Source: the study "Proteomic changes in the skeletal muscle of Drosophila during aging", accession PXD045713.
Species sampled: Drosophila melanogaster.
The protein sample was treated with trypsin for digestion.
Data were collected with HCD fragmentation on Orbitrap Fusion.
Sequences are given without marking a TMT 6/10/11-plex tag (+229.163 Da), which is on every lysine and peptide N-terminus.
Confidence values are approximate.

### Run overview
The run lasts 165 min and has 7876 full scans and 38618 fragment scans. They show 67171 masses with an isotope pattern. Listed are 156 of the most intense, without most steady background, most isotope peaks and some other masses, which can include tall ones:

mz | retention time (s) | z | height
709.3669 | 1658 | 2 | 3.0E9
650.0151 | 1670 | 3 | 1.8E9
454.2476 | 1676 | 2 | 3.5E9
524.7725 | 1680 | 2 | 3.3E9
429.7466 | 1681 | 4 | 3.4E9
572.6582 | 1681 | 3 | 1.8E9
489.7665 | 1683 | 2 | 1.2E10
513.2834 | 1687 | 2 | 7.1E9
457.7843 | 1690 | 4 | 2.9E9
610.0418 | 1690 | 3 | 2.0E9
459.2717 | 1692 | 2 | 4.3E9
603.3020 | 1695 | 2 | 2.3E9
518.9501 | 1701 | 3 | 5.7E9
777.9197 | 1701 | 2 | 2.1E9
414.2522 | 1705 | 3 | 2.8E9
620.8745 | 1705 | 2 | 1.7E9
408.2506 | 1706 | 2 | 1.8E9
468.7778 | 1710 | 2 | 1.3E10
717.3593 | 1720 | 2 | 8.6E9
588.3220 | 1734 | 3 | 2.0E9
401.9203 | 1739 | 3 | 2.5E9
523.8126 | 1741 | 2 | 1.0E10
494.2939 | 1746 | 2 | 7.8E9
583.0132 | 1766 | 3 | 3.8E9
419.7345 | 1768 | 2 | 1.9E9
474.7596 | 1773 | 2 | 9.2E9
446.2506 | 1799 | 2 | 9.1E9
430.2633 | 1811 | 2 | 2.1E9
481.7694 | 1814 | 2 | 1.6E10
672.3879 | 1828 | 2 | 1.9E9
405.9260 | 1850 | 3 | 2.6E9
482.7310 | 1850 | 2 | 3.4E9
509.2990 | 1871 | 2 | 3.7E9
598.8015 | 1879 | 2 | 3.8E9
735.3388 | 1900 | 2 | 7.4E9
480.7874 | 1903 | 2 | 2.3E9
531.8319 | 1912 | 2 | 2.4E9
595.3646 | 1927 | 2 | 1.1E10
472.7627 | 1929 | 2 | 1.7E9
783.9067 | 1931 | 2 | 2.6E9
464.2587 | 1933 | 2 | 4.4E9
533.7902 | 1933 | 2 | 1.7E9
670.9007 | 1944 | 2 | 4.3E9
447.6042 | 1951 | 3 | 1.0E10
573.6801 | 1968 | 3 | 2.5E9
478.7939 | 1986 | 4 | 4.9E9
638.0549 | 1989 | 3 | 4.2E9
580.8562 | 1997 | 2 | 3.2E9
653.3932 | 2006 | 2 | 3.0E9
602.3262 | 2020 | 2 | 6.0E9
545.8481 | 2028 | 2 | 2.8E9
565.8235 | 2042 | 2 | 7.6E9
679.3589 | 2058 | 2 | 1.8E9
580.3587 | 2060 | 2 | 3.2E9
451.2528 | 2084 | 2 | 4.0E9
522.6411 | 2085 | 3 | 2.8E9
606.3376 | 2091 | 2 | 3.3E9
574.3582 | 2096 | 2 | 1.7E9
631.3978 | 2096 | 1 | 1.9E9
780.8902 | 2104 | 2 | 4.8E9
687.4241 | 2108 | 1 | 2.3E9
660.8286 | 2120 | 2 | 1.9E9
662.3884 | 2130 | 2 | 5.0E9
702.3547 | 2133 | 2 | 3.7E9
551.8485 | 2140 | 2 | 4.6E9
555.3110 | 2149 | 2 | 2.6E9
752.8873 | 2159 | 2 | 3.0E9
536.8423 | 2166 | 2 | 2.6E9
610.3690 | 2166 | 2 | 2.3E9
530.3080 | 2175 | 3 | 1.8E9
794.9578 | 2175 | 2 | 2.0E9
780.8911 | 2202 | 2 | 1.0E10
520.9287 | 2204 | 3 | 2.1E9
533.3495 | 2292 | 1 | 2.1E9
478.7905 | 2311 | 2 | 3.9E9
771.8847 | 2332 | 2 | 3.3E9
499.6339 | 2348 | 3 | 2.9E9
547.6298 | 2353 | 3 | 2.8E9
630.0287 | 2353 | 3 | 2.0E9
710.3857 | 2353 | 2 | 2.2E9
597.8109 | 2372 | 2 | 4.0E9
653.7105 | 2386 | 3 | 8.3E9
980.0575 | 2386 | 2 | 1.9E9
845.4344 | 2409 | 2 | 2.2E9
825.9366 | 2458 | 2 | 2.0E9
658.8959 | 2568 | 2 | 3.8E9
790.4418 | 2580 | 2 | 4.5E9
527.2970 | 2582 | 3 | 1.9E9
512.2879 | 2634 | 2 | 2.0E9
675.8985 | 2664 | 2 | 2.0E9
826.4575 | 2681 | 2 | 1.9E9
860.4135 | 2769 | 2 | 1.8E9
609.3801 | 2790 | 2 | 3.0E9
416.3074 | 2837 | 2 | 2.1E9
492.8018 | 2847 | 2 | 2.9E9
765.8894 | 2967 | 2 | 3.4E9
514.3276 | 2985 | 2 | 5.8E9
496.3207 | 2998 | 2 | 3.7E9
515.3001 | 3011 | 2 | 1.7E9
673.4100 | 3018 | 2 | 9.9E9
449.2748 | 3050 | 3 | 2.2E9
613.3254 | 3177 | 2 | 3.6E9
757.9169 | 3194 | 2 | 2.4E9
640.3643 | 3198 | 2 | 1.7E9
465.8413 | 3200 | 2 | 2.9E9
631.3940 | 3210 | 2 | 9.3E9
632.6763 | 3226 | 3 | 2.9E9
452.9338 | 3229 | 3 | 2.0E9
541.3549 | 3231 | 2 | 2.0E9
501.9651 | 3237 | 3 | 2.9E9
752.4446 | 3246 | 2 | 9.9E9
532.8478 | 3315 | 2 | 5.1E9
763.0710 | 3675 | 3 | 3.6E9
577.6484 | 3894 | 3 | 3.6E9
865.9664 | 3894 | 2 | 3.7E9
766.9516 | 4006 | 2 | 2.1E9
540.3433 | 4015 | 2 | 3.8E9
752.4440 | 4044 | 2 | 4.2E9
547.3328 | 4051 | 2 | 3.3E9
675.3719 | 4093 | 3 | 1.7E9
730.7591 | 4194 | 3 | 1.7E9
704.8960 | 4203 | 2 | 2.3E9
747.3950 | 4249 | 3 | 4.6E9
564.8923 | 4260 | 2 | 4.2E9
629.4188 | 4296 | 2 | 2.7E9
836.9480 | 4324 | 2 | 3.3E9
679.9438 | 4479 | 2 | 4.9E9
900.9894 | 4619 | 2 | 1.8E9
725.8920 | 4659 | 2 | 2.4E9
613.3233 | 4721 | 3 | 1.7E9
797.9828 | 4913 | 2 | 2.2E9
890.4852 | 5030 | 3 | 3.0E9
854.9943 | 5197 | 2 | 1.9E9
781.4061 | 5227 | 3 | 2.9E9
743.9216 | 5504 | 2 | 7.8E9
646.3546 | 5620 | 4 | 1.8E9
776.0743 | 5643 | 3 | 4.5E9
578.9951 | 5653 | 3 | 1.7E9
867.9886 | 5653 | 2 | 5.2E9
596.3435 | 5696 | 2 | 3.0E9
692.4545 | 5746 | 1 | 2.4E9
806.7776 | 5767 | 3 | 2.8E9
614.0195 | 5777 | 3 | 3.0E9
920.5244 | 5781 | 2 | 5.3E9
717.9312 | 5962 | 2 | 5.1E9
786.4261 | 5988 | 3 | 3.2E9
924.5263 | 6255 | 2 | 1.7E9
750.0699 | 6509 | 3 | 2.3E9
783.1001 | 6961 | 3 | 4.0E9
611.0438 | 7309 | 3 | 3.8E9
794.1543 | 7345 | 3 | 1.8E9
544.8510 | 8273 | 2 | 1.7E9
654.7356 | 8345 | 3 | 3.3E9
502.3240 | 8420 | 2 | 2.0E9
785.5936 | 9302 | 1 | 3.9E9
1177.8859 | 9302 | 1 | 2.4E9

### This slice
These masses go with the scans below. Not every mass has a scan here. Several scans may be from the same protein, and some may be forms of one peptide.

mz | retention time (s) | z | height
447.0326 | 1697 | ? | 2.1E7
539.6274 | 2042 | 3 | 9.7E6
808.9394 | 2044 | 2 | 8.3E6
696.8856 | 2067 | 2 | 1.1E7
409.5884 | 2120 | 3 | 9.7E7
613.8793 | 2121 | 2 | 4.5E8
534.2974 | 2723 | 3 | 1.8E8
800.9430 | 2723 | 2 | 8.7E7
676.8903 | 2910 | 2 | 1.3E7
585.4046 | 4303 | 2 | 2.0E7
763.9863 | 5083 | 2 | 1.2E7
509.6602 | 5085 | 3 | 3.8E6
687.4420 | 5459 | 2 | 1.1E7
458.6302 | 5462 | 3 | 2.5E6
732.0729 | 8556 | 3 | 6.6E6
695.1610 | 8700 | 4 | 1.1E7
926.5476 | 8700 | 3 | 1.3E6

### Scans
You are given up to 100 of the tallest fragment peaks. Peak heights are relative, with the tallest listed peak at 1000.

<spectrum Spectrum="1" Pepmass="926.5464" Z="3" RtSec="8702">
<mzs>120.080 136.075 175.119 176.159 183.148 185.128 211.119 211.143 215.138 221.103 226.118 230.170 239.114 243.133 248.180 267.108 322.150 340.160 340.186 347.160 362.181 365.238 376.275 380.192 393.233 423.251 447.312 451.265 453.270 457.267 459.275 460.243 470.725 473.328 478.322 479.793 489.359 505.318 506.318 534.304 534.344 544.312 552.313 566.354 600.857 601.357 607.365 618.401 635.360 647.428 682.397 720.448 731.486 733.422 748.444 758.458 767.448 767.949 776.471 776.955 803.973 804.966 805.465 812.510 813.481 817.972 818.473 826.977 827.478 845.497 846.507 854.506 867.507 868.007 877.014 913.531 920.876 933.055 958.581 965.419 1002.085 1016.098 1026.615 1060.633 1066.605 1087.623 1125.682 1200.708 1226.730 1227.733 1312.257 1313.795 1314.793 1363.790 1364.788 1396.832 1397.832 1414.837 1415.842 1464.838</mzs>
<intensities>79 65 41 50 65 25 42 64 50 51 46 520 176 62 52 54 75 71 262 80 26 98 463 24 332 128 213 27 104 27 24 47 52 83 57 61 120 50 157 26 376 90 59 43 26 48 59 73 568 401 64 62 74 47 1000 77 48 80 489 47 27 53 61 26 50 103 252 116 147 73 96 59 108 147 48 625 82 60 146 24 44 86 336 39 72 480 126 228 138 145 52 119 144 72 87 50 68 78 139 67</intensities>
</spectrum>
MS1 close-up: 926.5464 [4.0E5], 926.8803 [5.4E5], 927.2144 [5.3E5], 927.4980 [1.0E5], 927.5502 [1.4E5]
Leading candidate: YIELPIELITHTVLHELSAK
Probability: 0.99
From: RE28319p (FipoQ, Q8IGU5)
Matched peaks: 376.275 (y1+), 447.312 (y2+), 534.344 (y3+), 647.428 (y4+), 776.471 (y5+), 913.531 (y6+), 457.267 (y6++), 1026.615 (y7+), 1125.682 (y8+), 1226.730 (y9+), 1363.790 (y10+), 682.397 (y10++), 1464.838 (y11+), 393.233 (b1+), 506.318 (b2+), 635.360 (b3+), 748.444 (b4+), 845.497 (b5+), 958.581 (b6+), 1087.623 (b7+), 1200.708 (b8+), 1313.795 (b9+), 1414.837 (b10+), 826.977 (b12++), 933.055 (b14++), 758.458 (y5-H2O+), 827.478 (b5-H2O+), 1396.832 (b10-H2O+), 767.448 (b11-H2O++), 817.972 (b12-H2O++), 867.507 (b13-H2O++), 365.238 (a1+), 478.322 (a2+), 607.365 (a3+), 720.448 (a4+), 920.876 (precursor-NH3+++), 183.148 (internal LP-CO), 211.119 (internal TH-CO), 211.143 (internal LP), 215.138 (internal IT), 221.103 (internal TH-H2O), 239.114 (internal TH), 243.133 (internal IE), 267.108 (internal HE), 322.150 (internal THT-H2O), 340.160 (internal THT), 340.186 (internal ELP), 362.181 (internal LHE-H2O), 380.192 (internal LHE), 451.265 (internal HTVL), 453.270 (internal IELP), 566.354 (internal PIELI), 136.075 (imm Y), 230.170 (whole tag), 767.949 (b11-H2O++ M+1), 868.007 (b13-H2O++ M+1), 1227.733 (y9+ M+1), 1314.793 (b9+ M+1), 1364.788 (y10+ M+1), 1397.832 (b10-H2O+ M+1)

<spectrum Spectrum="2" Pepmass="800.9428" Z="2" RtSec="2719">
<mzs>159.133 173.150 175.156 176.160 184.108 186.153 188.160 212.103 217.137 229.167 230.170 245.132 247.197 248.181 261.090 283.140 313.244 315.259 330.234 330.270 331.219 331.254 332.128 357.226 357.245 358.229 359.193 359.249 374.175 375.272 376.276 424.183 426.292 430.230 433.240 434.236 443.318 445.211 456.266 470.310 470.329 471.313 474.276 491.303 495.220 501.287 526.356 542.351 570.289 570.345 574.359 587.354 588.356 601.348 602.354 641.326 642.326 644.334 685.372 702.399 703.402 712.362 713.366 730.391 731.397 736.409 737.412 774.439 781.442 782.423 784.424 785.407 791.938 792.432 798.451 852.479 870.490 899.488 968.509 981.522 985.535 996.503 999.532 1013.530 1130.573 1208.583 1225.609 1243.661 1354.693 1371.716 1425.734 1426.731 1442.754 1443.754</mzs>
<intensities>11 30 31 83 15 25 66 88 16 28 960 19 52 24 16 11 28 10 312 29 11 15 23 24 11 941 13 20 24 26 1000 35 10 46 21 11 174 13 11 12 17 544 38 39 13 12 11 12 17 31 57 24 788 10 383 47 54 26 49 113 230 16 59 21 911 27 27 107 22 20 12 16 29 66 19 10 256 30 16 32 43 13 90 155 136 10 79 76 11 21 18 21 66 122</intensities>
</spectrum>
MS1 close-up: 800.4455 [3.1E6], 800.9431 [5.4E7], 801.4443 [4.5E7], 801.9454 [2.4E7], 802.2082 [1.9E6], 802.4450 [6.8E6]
Leading candidate: QIMEAPNPDK
Probability: 0.99
From: 5-demethoxyubiquinone hydroxylase, mitochondrial (Coq7, Q9W3W4)
Matched peaks: 376.276 (y1+), 491.303 (y2+), 588.356 (y3+), 702.399 (y4+), 870.490 (y6+), 999.532 (y7+), 1130.573 (y8+), 1243.661 (y9+), 358.229 (b1+), 471.313 (b2+), 602.354 (b3+), 731.397 (b4+), 899.488 (b6+), 1013.530 (b7+), 1225.609 (b9+), 359.249 (y1-NH3+), 474.276 (y2-NH3+), 570.345 (y3-H2O+), 685.372 (y4-NH3+), 781.442 (y5-H2O+), 782.423 (y5-NH3+), 852.479 (y6-H2O+), 981.522 (y7-H2O+), 784.424 (b5-H2O+), 785.407 (b5-NH3+), 996.503 (b7-NH3+), 1208.583 (b9-NH3+), 330.234 (a1+), 443.318 (a2+), 574.359 (a3+), 703.402 (a4+), 985.535 (a7+), 791.938 (precursor-H2O++), 792.432 (precursor-NH3++), 184.108 (internal PN-CO), 212.103 (internal PN), 217.137 (internal IM-CO), 245.132 (internal IM), 261.090 (internal ME), 283.140 (internal APN), 332.128 (internal MEA), 374.175 (internal IME), 424.183 (internal PNPD), 445.211 (internal IMEA), 230.170 (whole tag)

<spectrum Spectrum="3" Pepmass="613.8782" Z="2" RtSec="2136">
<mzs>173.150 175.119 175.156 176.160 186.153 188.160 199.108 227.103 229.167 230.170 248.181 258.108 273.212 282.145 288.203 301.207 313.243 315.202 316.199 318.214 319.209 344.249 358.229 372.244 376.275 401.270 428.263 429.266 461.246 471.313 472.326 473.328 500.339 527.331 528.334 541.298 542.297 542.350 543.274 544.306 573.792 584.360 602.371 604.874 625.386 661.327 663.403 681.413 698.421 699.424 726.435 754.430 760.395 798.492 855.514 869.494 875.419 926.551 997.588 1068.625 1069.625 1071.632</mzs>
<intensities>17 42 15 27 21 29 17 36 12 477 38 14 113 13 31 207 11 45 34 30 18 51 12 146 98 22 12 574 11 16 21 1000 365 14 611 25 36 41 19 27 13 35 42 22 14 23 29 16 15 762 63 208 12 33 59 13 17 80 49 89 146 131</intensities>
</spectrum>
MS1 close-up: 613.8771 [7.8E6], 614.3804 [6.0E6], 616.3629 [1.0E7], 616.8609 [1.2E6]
Leading candidate: AAGVPEPK
Probability: 0.99
From: Neuroglian (Nrg, P20241)
Matched peaks: 376.275 (y1+), 473.328 (y2+), 602.371 (y3+), 699.424 (y4+), 798.492 (y5+), 855.514 (y6+), 428.263 (y6++), 926.551 (y7+), 301.207 (b1+), 372.244 (b2+), 429.266 (b3+), 528.334 (b4+), 625.386 (b5+), 754.430 (b6+), 584.360 (y3-H2O+), 681.413 (y4-H2O+), 273.212 (a1+), 344.249 (a2+), 401.270 (a3+), 500.339 (a4+), 726.435 (a6+), 604.874 (precursor-H2O++), 199.108 (internal PE-CO), 227.103 (internal PE), 230.170 (whole tag)

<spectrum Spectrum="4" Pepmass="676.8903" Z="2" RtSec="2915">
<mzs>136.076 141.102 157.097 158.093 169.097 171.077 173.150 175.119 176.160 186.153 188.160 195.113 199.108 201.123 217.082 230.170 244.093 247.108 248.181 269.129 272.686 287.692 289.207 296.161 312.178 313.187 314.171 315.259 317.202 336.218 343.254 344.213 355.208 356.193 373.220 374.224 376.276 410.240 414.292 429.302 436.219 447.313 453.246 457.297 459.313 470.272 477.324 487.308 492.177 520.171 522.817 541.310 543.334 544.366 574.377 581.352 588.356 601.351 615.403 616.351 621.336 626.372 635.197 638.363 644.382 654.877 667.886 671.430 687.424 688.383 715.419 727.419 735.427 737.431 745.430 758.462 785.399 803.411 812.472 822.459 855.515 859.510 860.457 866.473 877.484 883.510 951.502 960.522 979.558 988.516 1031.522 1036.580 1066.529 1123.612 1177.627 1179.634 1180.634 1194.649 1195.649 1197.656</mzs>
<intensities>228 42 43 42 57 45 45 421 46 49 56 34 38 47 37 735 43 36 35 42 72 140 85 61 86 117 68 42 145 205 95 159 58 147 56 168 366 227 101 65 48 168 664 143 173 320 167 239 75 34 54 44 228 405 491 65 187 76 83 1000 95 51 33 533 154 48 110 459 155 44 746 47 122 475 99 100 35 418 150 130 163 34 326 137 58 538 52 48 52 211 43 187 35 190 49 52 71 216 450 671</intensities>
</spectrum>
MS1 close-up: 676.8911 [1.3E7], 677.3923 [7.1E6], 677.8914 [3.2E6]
Leading candidate: SGLEVPAPPTR
Probability: 0.99
From: ORF1 for putative RNA binding protein (gag, Q04134)
Matched peaks: 175.119 (y1+), 373.220 (y3+), 470.272 (y4+), 541.310 (y5+), 638.363 (y6+), 737.431 (y7+), 866.473 (y8+), 979.558 (y9+), 1036.580 (y10+), 317.202 (b1+), 374.224 (b2+), 487.308 (b3+), 616.351 (b4+), 715.419 (b5+), 812.472 (b6+), 883.510 (b7+), 158.093 (y1-NH3+), 355.208 (y3-H2O+), 356.193 (y3-NH3+), 453.246 (y4-NH3+), 621.336 (y6-NH3+), 289.207 (a1+), 459.313 (a3+), 588.356 (a4+), 687.424 (a5+), 855.515 (a7+), 667.886 (precursor-H2O++), 296.161 (internal PPT), 230.170 (whole tag)

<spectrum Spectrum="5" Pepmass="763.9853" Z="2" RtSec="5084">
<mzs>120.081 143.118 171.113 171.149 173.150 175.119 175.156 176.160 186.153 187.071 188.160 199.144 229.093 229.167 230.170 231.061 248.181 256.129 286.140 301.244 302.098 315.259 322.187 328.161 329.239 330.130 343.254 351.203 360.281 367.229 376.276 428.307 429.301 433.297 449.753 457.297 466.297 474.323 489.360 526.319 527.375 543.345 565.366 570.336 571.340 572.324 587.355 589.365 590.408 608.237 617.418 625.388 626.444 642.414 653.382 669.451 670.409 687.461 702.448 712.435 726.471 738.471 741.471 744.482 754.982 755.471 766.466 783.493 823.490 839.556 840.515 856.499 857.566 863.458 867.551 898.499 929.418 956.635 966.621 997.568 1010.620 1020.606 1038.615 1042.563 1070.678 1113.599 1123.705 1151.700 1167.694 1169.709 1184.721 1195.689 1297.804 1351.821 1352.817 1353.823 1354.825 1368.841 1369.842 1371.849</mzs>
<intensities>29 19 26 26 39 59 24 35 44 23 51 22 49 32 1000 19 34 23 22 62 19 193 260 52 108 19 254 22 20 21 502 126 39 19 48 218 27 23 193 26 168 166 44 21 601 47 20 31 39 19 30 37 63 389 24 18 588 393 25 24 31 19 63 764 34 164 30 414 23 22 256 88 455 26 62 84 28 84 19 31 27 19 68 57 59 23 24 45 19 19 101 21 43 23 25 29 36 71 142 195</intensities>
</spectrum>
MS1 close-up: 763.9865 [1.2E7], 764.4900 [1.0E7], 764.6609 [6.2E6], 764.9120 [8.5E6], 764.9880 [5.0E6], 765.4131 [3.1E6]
Leading candidate: LNNVLGPTLK
Probability: 0.99
From: Chemosensory protein B 38c (CheB38c, Q9VIJ1)
Matched peaks: 376.276 (y1+), 489.360 (y2+), 590.408 (y3+), 687.461 (y4+), 744.482 (y5+), 857.566 (y6+), 956.635 (y7+), 1070.678 (y8+), 1184.721 (y9+), 343.254 (b1+), 457.297 (b2+), 571.340 (b3+), 670.409 (b4+), 783.493 (b5+), 840.515 (b6+), 1038.615 (b8+), 1151.700 (b9+), 669.451 (y4-H2O+), 726.471 (y5-H2O+), 839.556 (y6-H2O+), 1167.694 (y9-NH3+), 653.382 (b4-NH3+), 766.466 (b5-NH3+), 823.490 (b6-NH3+), 1020.606 (b8-H2O+), 315.259 (a1+), 429.301 (a2+), 543.345 (a3+), 642.414 (a4+), 1010.620 (a8+), 1123.705 (a9+), 754.982 (precursor-H2O++), 755.471 (precursor-NH3++), 143.118 (internal LG-CO), 171.113 (internal LG), 229.093 (internal NN), 256.129 (internal GPT), 328.161 (internal NNV), 230.170 (whole tag)

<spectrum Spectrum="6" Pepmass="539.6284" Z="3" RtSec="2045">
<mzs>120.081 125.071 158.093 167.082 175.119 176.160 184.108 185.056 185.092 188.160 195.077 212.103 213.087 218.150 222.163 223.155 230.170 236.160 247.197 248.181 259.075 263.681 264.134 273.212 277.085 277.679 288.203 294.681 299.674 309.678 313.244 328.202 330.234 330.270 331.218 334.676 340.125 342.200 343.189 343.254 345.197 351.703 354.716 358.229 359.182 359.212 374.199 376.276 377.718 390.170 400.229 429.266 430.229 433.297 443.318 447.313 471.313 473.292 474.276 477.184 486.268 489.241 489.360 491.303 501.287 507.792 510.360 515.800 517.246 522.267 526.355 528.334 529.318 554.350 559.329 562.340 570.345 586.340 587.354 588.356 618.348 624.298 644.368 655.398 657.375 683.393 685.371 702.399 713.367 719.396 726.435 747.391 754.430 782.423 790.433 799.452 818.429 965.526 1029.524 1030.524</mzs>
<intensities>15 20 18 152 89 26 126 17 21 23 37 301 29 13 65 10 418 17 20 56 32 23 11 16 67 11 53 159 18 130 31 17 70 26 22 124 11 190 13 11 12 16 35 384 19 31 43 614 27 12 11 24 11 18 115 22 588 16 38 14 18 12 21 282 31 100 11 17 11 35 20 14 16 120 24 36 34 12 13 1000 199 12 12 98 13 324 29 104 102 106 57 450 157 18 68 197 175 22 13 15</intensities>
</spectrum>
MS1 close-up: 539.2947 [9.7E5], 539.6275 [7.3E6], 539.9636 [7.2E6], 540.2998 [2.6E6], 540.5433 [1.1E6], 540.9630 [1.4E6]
Compared with scan 2, this peptide measures about 15.99 Da heavier. The peaks in common include scan 2's b1+, b2+, y1+, y2+, y3+ and y4+. Shifted by that mass: scan 2's b3+ to 618.348, b4+ to 747.391, b7+ to 1029.524.
Leading candidate: QIM[Oxidation]EAPNPDK
Probability: 0.99
From: 5-demethoxyubiquinone hydroxylase, mitochondrial (Coq7, Q9W3W4)
Matched peaks: 376.276 (y1+), 491.303 (y2+), 588.356 (y3+), 294.681 (y3++), 702.399 (y4+), 351.703 (y4++), 799.452 (y5+), 400.229 (y5++), 358.229 (b1+), 471.313 (b2+), 618.348 (b3+), 747.391 (b4+), 818.429 (b5+), 1029.524 (b7+), 473.292 (y2-H2O+), 474.276 (y2-NH3+), 570.345 (y3-H2O+), 685.371 (y4-NH3+), 343.189 (y4-NH3++), 782.423 (y5-NH3+), 554.350 (b3-CH4SO+), 683.393 (b4-CH4SO+), 754.430 (b5-CH4SO+), 965.526 (b7-CH4SO+), 330.234 (a1+), 443.318 (a2+), 719.396 (a4+), 790.433 (a5+), 184.108 (internal PN-CO), 185.092 (internal PD-CO), 212.103 (internal PN), 213.087 (internal PD), 259.075 (internal M[Oxidation]E-H2O), 277.085 (internal M[Oxidation]E), 390.170 (internal IM[Oxidation]E), 230.170 (whole tag), 1030.524 (b7+ M+1)

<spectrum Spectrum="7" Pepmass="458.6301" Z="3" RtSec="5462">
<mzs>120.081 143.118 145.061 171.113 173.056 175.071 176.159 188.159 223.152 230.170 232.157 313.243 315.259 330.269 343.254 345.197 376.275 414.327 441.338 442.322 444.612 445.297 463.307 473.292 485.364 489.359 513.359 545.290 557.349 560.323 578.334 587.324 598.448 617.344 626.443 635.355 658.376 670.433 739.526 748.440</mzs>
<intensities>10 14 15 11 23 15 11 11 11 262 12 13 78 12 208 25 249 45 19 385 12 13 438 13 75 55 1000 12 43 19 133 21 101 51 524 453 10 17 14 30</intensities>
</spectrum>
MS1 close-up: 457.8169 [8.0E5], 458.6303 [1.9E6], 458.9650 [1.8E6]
Leading candidate: LVALIGDSK
Probability: 0.99
From: ORF1 for putative RNA binding protein (gag, Q04134)
Matched peaks: 376.275 (y1+), 463.307 (y2+), 232.157 (y2++), 578.334 (y3+), 635.355 (y4+), 748.440 (y5+), 343.254 (b1+), 442.322 (b2+), 513.359 (b3+), 626.443 (b4+), 739.526 (b5+), 445.297 (y2-H2O+), 223.152 (y2-H2O++), 560.323 (y3-H2O+), 617.344 (y4-H2O+), 315.259 (a1+), 414.327 (a2+), 485.364 (a3+), 598.448 (a4+), 143.118 (internal VA-CO), 145.061 (internal GD-CO), 171.113 (internal VA), 173.056 (internal GD), 230.170 (whole tag)

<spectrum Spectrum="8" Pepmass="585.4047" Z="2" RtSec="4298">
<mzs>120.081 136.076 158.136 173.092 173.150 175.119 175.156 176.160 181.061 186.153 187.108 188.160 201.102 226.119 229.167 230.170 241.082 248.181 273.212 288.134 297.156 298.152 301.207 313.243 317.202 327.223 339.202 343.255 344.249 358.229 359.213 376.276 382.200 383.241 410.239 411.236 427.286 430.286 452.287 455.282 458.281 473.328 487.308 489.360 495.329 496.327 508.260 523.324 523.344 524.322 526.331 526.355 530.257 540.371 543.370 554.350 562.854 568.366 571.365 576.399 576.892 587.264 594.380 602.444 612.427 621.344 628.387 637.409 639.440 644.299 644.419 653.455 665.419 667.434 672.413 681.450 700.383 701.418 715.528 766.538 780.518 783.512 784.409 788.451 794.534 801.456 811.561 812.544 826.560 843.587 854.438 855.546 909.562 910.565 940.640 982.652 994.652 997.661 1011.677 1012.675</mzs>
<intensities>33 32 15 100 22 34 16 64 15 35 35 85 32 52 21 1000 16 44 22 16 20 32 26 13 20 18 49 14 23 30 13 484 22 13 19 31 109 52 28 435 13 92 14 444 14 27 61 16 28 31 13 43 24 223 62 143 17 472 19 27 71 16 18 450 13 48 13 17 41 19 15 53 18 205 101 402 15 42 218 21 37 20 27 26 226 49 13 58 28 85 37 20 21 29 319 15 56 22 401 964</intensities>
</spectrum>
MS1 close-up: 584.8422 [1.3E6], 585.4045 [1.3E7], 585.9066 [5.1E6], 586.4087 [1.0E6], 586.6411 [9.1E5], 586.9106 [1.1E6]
Leading candidate: no reliable match

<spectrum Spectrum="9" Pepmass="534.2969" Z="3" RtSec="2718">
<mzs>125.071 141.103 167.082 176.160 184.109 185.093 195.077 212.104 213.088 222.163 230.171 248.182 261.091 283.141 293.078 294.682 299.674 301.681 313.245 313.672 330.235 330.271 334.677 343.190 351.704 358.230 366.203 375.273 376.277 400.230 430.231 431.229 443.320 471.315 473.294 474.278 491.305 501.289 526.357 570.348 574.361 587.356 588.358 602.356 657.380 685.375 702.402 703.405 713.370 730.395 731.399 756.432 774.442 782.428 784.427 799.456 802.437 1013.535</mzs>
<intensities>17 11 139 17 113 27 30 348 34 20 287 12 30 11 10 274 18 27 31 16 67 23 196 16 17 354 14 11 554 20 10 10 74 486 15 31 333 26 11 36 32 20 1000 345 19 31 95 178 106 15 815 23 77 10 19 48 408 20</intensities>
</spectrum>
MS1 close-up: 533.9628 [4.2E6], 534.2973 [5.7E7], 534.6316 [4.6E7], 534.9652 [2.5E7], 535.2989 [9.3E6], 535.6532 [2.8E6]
The same neutral mass as scan 2, in a different charge state and at about the same time. Recurring here: that scan's b2+, b3+, b4+, b7+, y1+, y2+, y3+ and y4+.
Leading candidate: QIMEAPNPDK
Probability: 0.99
From: 5-demethoxyubiquinone hydroxylase, mitochondrial (Coq7, Q9W3W4)
Matched peaks: 376.277 (y1+), 491.305 (y2+), 588.358 (y3+), 294.682 (y3++), 702.402 (y4+), 351.704 (y4++), 799.456 (y5+), 400.230 (y5++), 358.230 (b1+), 471.315 (b2+), 602.356 (b3+), 731.399 (b4+), 802.437 (b5+), 1013.535 (b7+), 473.294 (y2-H2O+), 474.278 (y2-NH3+), 570.348 (y3-H2O+), 685.375 (y4-NH3+), 343.190 (y4-NH3++), 782.428 (y5-NH3+), 784.427 (b5-H2O+), 330.235 (a1+), 443.320 (a2+), 574.361 (a3+), 703.405 (a4+), 774.442 (a5+), 184.109 (internal PN-CO), 185.093 (internal PD-CO), 212.104 (internal PN), 213.088 (internal PD), 261.091 (internal ME), 283.141 (internal APN), 230.171 (whole tag)

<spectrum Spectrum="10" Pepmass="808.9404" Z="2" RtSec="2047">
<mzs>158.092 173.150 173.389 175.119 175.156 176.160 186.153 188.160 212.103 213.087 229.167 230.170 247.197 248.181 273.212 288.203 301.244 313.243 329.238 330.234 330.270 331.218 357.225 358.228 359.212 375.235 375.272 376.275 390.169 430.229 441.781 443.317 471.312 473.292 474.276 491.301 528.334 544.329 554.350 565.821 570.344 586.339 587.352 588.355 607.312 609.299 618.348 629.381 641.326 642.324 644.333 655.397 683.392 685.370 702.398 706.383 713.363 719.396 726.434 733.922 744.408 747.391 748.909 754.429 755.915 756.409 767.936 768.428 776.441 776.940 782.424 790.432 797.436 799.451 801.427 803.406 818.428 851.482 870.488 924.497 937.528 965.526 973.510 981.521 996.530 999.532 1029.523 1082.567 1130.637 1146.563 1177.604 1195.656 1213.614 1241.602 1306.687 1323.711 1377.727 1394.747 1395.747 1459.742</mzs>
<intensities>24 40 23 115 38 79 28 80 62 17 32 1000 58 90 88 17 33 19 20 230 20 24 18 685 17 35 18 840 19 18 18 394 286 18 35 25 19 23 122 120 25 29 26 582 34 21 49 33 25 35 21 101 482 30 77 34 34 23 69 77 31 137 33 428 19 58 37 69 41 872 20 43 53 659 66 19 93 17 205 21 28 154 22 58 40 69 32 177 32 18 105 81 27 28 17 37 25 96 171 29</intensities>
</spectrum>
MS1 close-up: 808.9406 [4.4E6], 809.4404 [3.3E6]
Same neutral mass as scan 6, in a different charge state and at about the same time. Recurring here: scan 6's b4+, b5+, b7+, y1+, y2+, y3+, y4+ and y5+.
Leading candidate: QIM[Oxidation]EAPNPDK
Probability: 0.99
From: 5-demethoxyubiquinone hydroxylase, mitochondrial (Coq7, Q9W3W4)
Matched peaks: 376.275 (y1+), 491.301 (y2+), 588.355 (y3+), 702.398 (y4+), 799.451 (y5+), 870.488 (y6+), 999.532 (y7+), 1146.563 (y8+), 358.228 (b1+), 471.312 (b2+), 618.348 (b3+), 747.391 (b4+), 818.428 (b5+), 1029.523 (b7+), 1241.602 (b9+), 473.292 (y2-H2O+), 474.276 (y2-NH3+), 570.344 (y3-H2O+), 685.370 (y4-NH3+), 782.424 (y5-NH3+), 981.521 (y7-H2O+), 1082.567 (y8-CH4SO+), 1195.656 (y9-CH4SO+), 554.350 (b3-CH4SO+), 683.392 (b4-CH4SO+), 754.429 (b5-CH4SO+), 851.482 (b6-CH4SO+), 965.526 (b7-CH4SO+), 1177.604 (b9-CH4SO+), 330.234 (a1+), 443.317 (a2+), 719.396 (a4+), 790.432 (a5+), 1213.614 (a9+), 776.940 (precursor-CH4SO++), 212.103 (internal PN), 213.087 (internal PD), 390.169 (internal IM[Oxidation]E), 230.170 (whole tag)

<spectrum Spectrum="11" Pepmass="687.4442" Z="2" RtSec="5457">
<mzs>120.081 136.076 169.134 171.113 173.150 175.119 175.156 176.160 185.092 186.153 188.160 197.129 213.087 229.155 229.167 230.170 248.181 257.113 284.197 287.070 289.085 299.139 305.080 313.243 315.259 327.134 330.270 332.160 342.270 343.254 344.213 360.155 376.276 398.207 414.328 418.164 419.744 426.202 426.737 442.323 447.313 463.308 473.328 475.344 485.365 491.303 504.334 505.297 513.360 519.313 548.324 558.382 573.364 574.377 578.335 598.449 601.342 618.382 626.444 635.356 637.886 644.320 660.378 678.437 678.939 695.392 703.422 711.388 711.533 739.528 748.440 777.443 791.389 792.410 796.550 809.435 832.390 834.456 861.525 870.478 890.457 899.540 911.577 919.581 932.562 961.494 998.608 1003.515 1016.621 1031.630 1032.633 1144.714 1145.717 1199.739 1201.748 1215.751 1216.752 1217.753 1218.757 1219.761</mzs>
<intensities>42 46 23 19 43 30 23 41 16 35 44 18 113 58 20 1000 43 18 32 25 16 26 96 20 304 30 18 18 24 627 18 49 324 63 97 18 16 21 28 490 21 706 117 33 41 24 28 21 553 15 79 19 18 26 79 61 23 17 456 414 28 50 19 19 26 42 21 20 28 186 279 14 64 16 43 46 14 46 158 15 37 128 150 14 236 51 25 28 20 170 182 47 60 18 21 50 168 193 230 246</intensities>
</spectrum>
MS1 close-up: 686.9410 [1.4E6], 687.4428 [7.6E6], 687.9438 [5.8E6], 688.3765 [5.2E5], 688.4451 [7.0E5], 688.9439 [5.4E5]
Same neutral mass as scan 7, at another charge and at about the same time. Recurring here: scan 7's b3+, b4+, b5+, y1+, y2+, y3+, y4+ and y5+.
Leading candidate: LVALIGDSK
Probability: 0.99
From: ORF1 for putative RNA binding protein (gag, Q04134)
Matched peaks: 376.276 (y1+), 463.308 (y2+), 578.335 (y3+), 635.356 (y4+), 748.440 (y5+), 861.525 (y6+), 932.562 (y7+), 1031.630 (y8+), 343.254 (b1+), 442.323 (b2+), 513.360 (b3+), 626.444 (b4+), 739.528 (b5+), 796.550 (b6+), 911.577 (b7+), 998.608 (b8+), 315.259 (a1+), 414.328 (a2+), 485.365 (a3+), 598.449 (a4+), 711.533 (a5+), 678.437 (precursor-H2O++), 171.113 (internal VA), 284.197 (internal VAL), 230.170 (whole tag), 678.939 (precursor-H2O++ M+1), 1032.633 (y8+ M+1)

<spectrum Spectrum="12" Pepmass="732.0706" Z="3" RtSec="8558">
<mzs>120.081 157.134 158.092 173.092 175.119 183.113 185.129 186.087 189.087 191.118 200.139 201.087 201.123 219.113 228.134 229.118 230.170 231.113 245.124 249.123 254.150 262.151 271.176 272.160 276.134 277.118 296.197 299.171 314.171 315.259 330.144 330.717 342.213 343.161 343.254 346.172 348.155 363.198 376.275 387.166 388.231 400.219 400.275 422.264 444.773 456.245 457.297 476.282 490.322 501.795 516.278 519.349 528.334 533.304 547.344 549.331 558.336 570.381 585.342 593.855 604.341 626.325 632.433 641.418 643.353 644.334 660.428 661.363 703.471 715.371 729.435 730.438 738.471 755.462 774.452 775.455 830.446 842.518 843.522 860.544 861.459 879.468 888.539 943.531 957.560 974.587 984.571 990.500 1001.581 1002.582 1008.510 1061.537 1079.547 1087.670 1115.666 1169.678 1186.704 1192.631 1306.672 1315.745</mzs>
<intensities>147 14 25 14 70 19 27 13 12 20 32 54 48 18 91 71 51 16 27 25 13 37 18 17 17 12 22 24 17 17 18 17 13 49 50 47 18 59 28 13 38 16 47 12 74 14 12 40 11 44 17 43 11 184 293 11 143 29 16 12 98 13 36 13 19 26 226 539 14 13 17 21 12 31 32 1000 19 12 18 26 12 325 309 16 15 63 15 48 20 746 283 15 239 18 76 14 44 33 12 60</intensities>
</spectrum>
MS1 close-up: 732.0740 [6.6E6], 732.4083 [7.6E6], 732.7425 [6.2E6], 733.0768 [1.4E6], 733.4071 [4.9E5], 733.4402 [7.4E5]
Leading candidate: LGFIDLNLAEFAGAGLTSR
Probability: 0.99
From: Uncharacterized protein, isoform A (Dmel\CG8671, Q9VID5)
Matched peaks: 175.119 (y1+), 262.151 (y2+), 363.198 (y3+), 476.282 (y4+), 533.304 (y5+), 604.341 (y6+), 661.363 (y7+), 879.468 (y9+), 1008.510 (y10+), 1079.547 (y11+), 1192.631 (y12+), 1306.672 (y13+), 343.254 (b1+), 400.275 (b2+), 547.344 (b3+), 660.428 (b4+), 775.455 (b5+), 888.539 (b6+), 1002.582 (b7+), 1115.666 (b8+), 1186.704 (b9+), 1315.745 (b10+), 158.092 (y1-NH3+), 245.124 (y2-NH3+), 346.172 (y3-NH3+), 516.278 (y5-NH3+), 643.353 (y7-H2O+), 644.334 (y7-NH3+), 715.371 (y8-NH3+), 861.459 (y9-H2O+), 990.500 (y10-H2O+), 1061.537 (y11-H2O+), 984.571 (b7-H2O+), 1169.678 (b9-NH3+), 315.259 (a1+), 519.349 (a3+), 632.433 (a4+), 860.544 (a6+), 974.587 (a7+), 1087.670 (a8+), 157.134 (internal LA-CO), 173.092 (internal AE-CO), 185.129 (internal LA), 186.087 (internal GAG), 189.087 (internal TS), 191.118 (internal FA-CO), 200.139 (internal LN-CO), 201.087 (internal AE), 201.123 (internal ID-CO), 219.113 (internal FA), 228.134 (internal LN), 229.118 (internal ID), 249.123 (internal EF-CO), 254.150 (internal GLT-H2O), 272.160 (internal GLT), 276.134 (internal FAG), 277.118 (internal EF), 299.171 (internal NLA), 314.171 (internal LAE), 330.144 (internal AEF-H2O), 343.161 (internal DLN), 348.155 (internal AEF), 456.245 (internal IDLN), 120.081 (imm F), 230.170 (whole tag)

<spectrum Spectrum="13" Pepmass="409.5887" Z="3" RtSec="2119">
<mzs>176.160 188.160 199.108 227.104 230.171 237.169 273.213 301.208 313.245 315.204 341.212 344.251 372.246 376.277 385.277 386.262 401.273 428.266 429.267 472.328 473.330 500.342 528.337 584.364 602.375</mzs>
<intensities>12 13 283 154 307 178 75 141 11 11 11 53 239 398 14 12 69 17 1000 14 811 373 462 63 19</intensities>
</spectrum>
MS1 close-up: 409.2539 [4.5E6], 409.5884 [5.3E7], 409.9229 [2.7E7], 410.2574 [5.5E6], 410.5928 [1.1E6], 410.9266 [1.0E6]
The same neutral mass as scan 3, at another charge and at about the same time. Shared peaks include that scan's b1+, b2+, b3+, b4+, y1+, y2+, y3+ and y6++.
Leading candidate: AAGVPEPK
Probability: 0.99
From: Neuroglian (Nrg, P20241)
Matched peaks: 376.277 (y1+), 473.330 (y2+), 237.169 (y2++), 602.375 (y3+), 428.266 (y6++), 301.208 (b1+), 372.246 (b2+), 429.267 (b3+), 528.337 (b4+), 584.364 (y3-H2O+), 341.212 (y4-H2O++), 273.213 (a1+), 344.251 (a2+), 401.273 (a3+), 500.342 (a4+), 199.108 (internal PE-CO), 227.104 (internal PE), 230.171 (whole tag)

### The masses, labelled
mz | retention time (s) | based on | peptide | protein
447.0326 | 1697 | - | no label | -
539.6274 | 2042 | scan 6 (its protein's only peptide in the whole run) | QIM[Oxidation]EAPNPDK | Coq7 (rests on one peptide)
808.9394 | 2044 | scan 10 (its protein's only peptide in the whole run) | QIM[Oxidation]EAPNPDK | Coq7 (rests on one peptide)
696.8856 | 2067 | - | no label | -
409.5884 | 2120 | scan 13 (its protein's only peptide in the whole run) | AAGVPEPK | Nrg (rests on one peptide)
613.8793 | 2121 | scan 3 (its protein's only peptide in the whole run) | AAGVPEPK | Nrg (rests on one peptide)
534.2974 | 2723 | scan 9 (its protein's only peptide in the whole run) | QIMEAPNPDK | Coq7 (rests on one peptide)
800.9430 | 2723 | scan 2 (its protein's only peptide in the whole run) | QIMEAPNPDK | Coq7 (rests on one peptide)
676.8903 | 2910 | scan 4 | SGLEVPAPPTR | gag
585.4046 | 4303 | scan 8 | no label | -
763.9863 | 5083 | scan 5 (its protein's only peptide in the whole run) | LNNVLGPTLK | CheB38c (rests on one peptide)
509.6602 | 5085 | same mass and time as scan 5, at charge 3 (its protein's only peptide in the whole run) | LNNVLGPTLK | CheB38c (rests on one peptide)
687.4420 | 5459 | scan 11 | LVALIGDSK | gag
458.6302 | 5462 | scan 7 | LVALIGDSK | gag
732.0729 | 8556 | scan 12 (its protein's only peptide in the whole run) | LGFIDLNLAEFAGAGLTSR | Uncharacterized protein, isoform A (Q9VID5) (rests on one peptide)
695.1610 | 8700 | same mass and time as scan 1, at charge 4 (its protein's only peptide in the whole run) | YIELPIELITHTVLHELSAK | FipoQ (rests on one peptide)
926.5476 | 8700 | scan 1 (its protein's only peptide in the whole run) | YIELPIELITHTVLHELSAK | FipoQ (rests on one peptide)

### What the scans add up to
- Scans 4, 7 and 11: 2 peptides of ORF1 for putative RNA binding protein (gag, Q04134). These scans cover residues 239-247 and 494-504 of its 565 residues.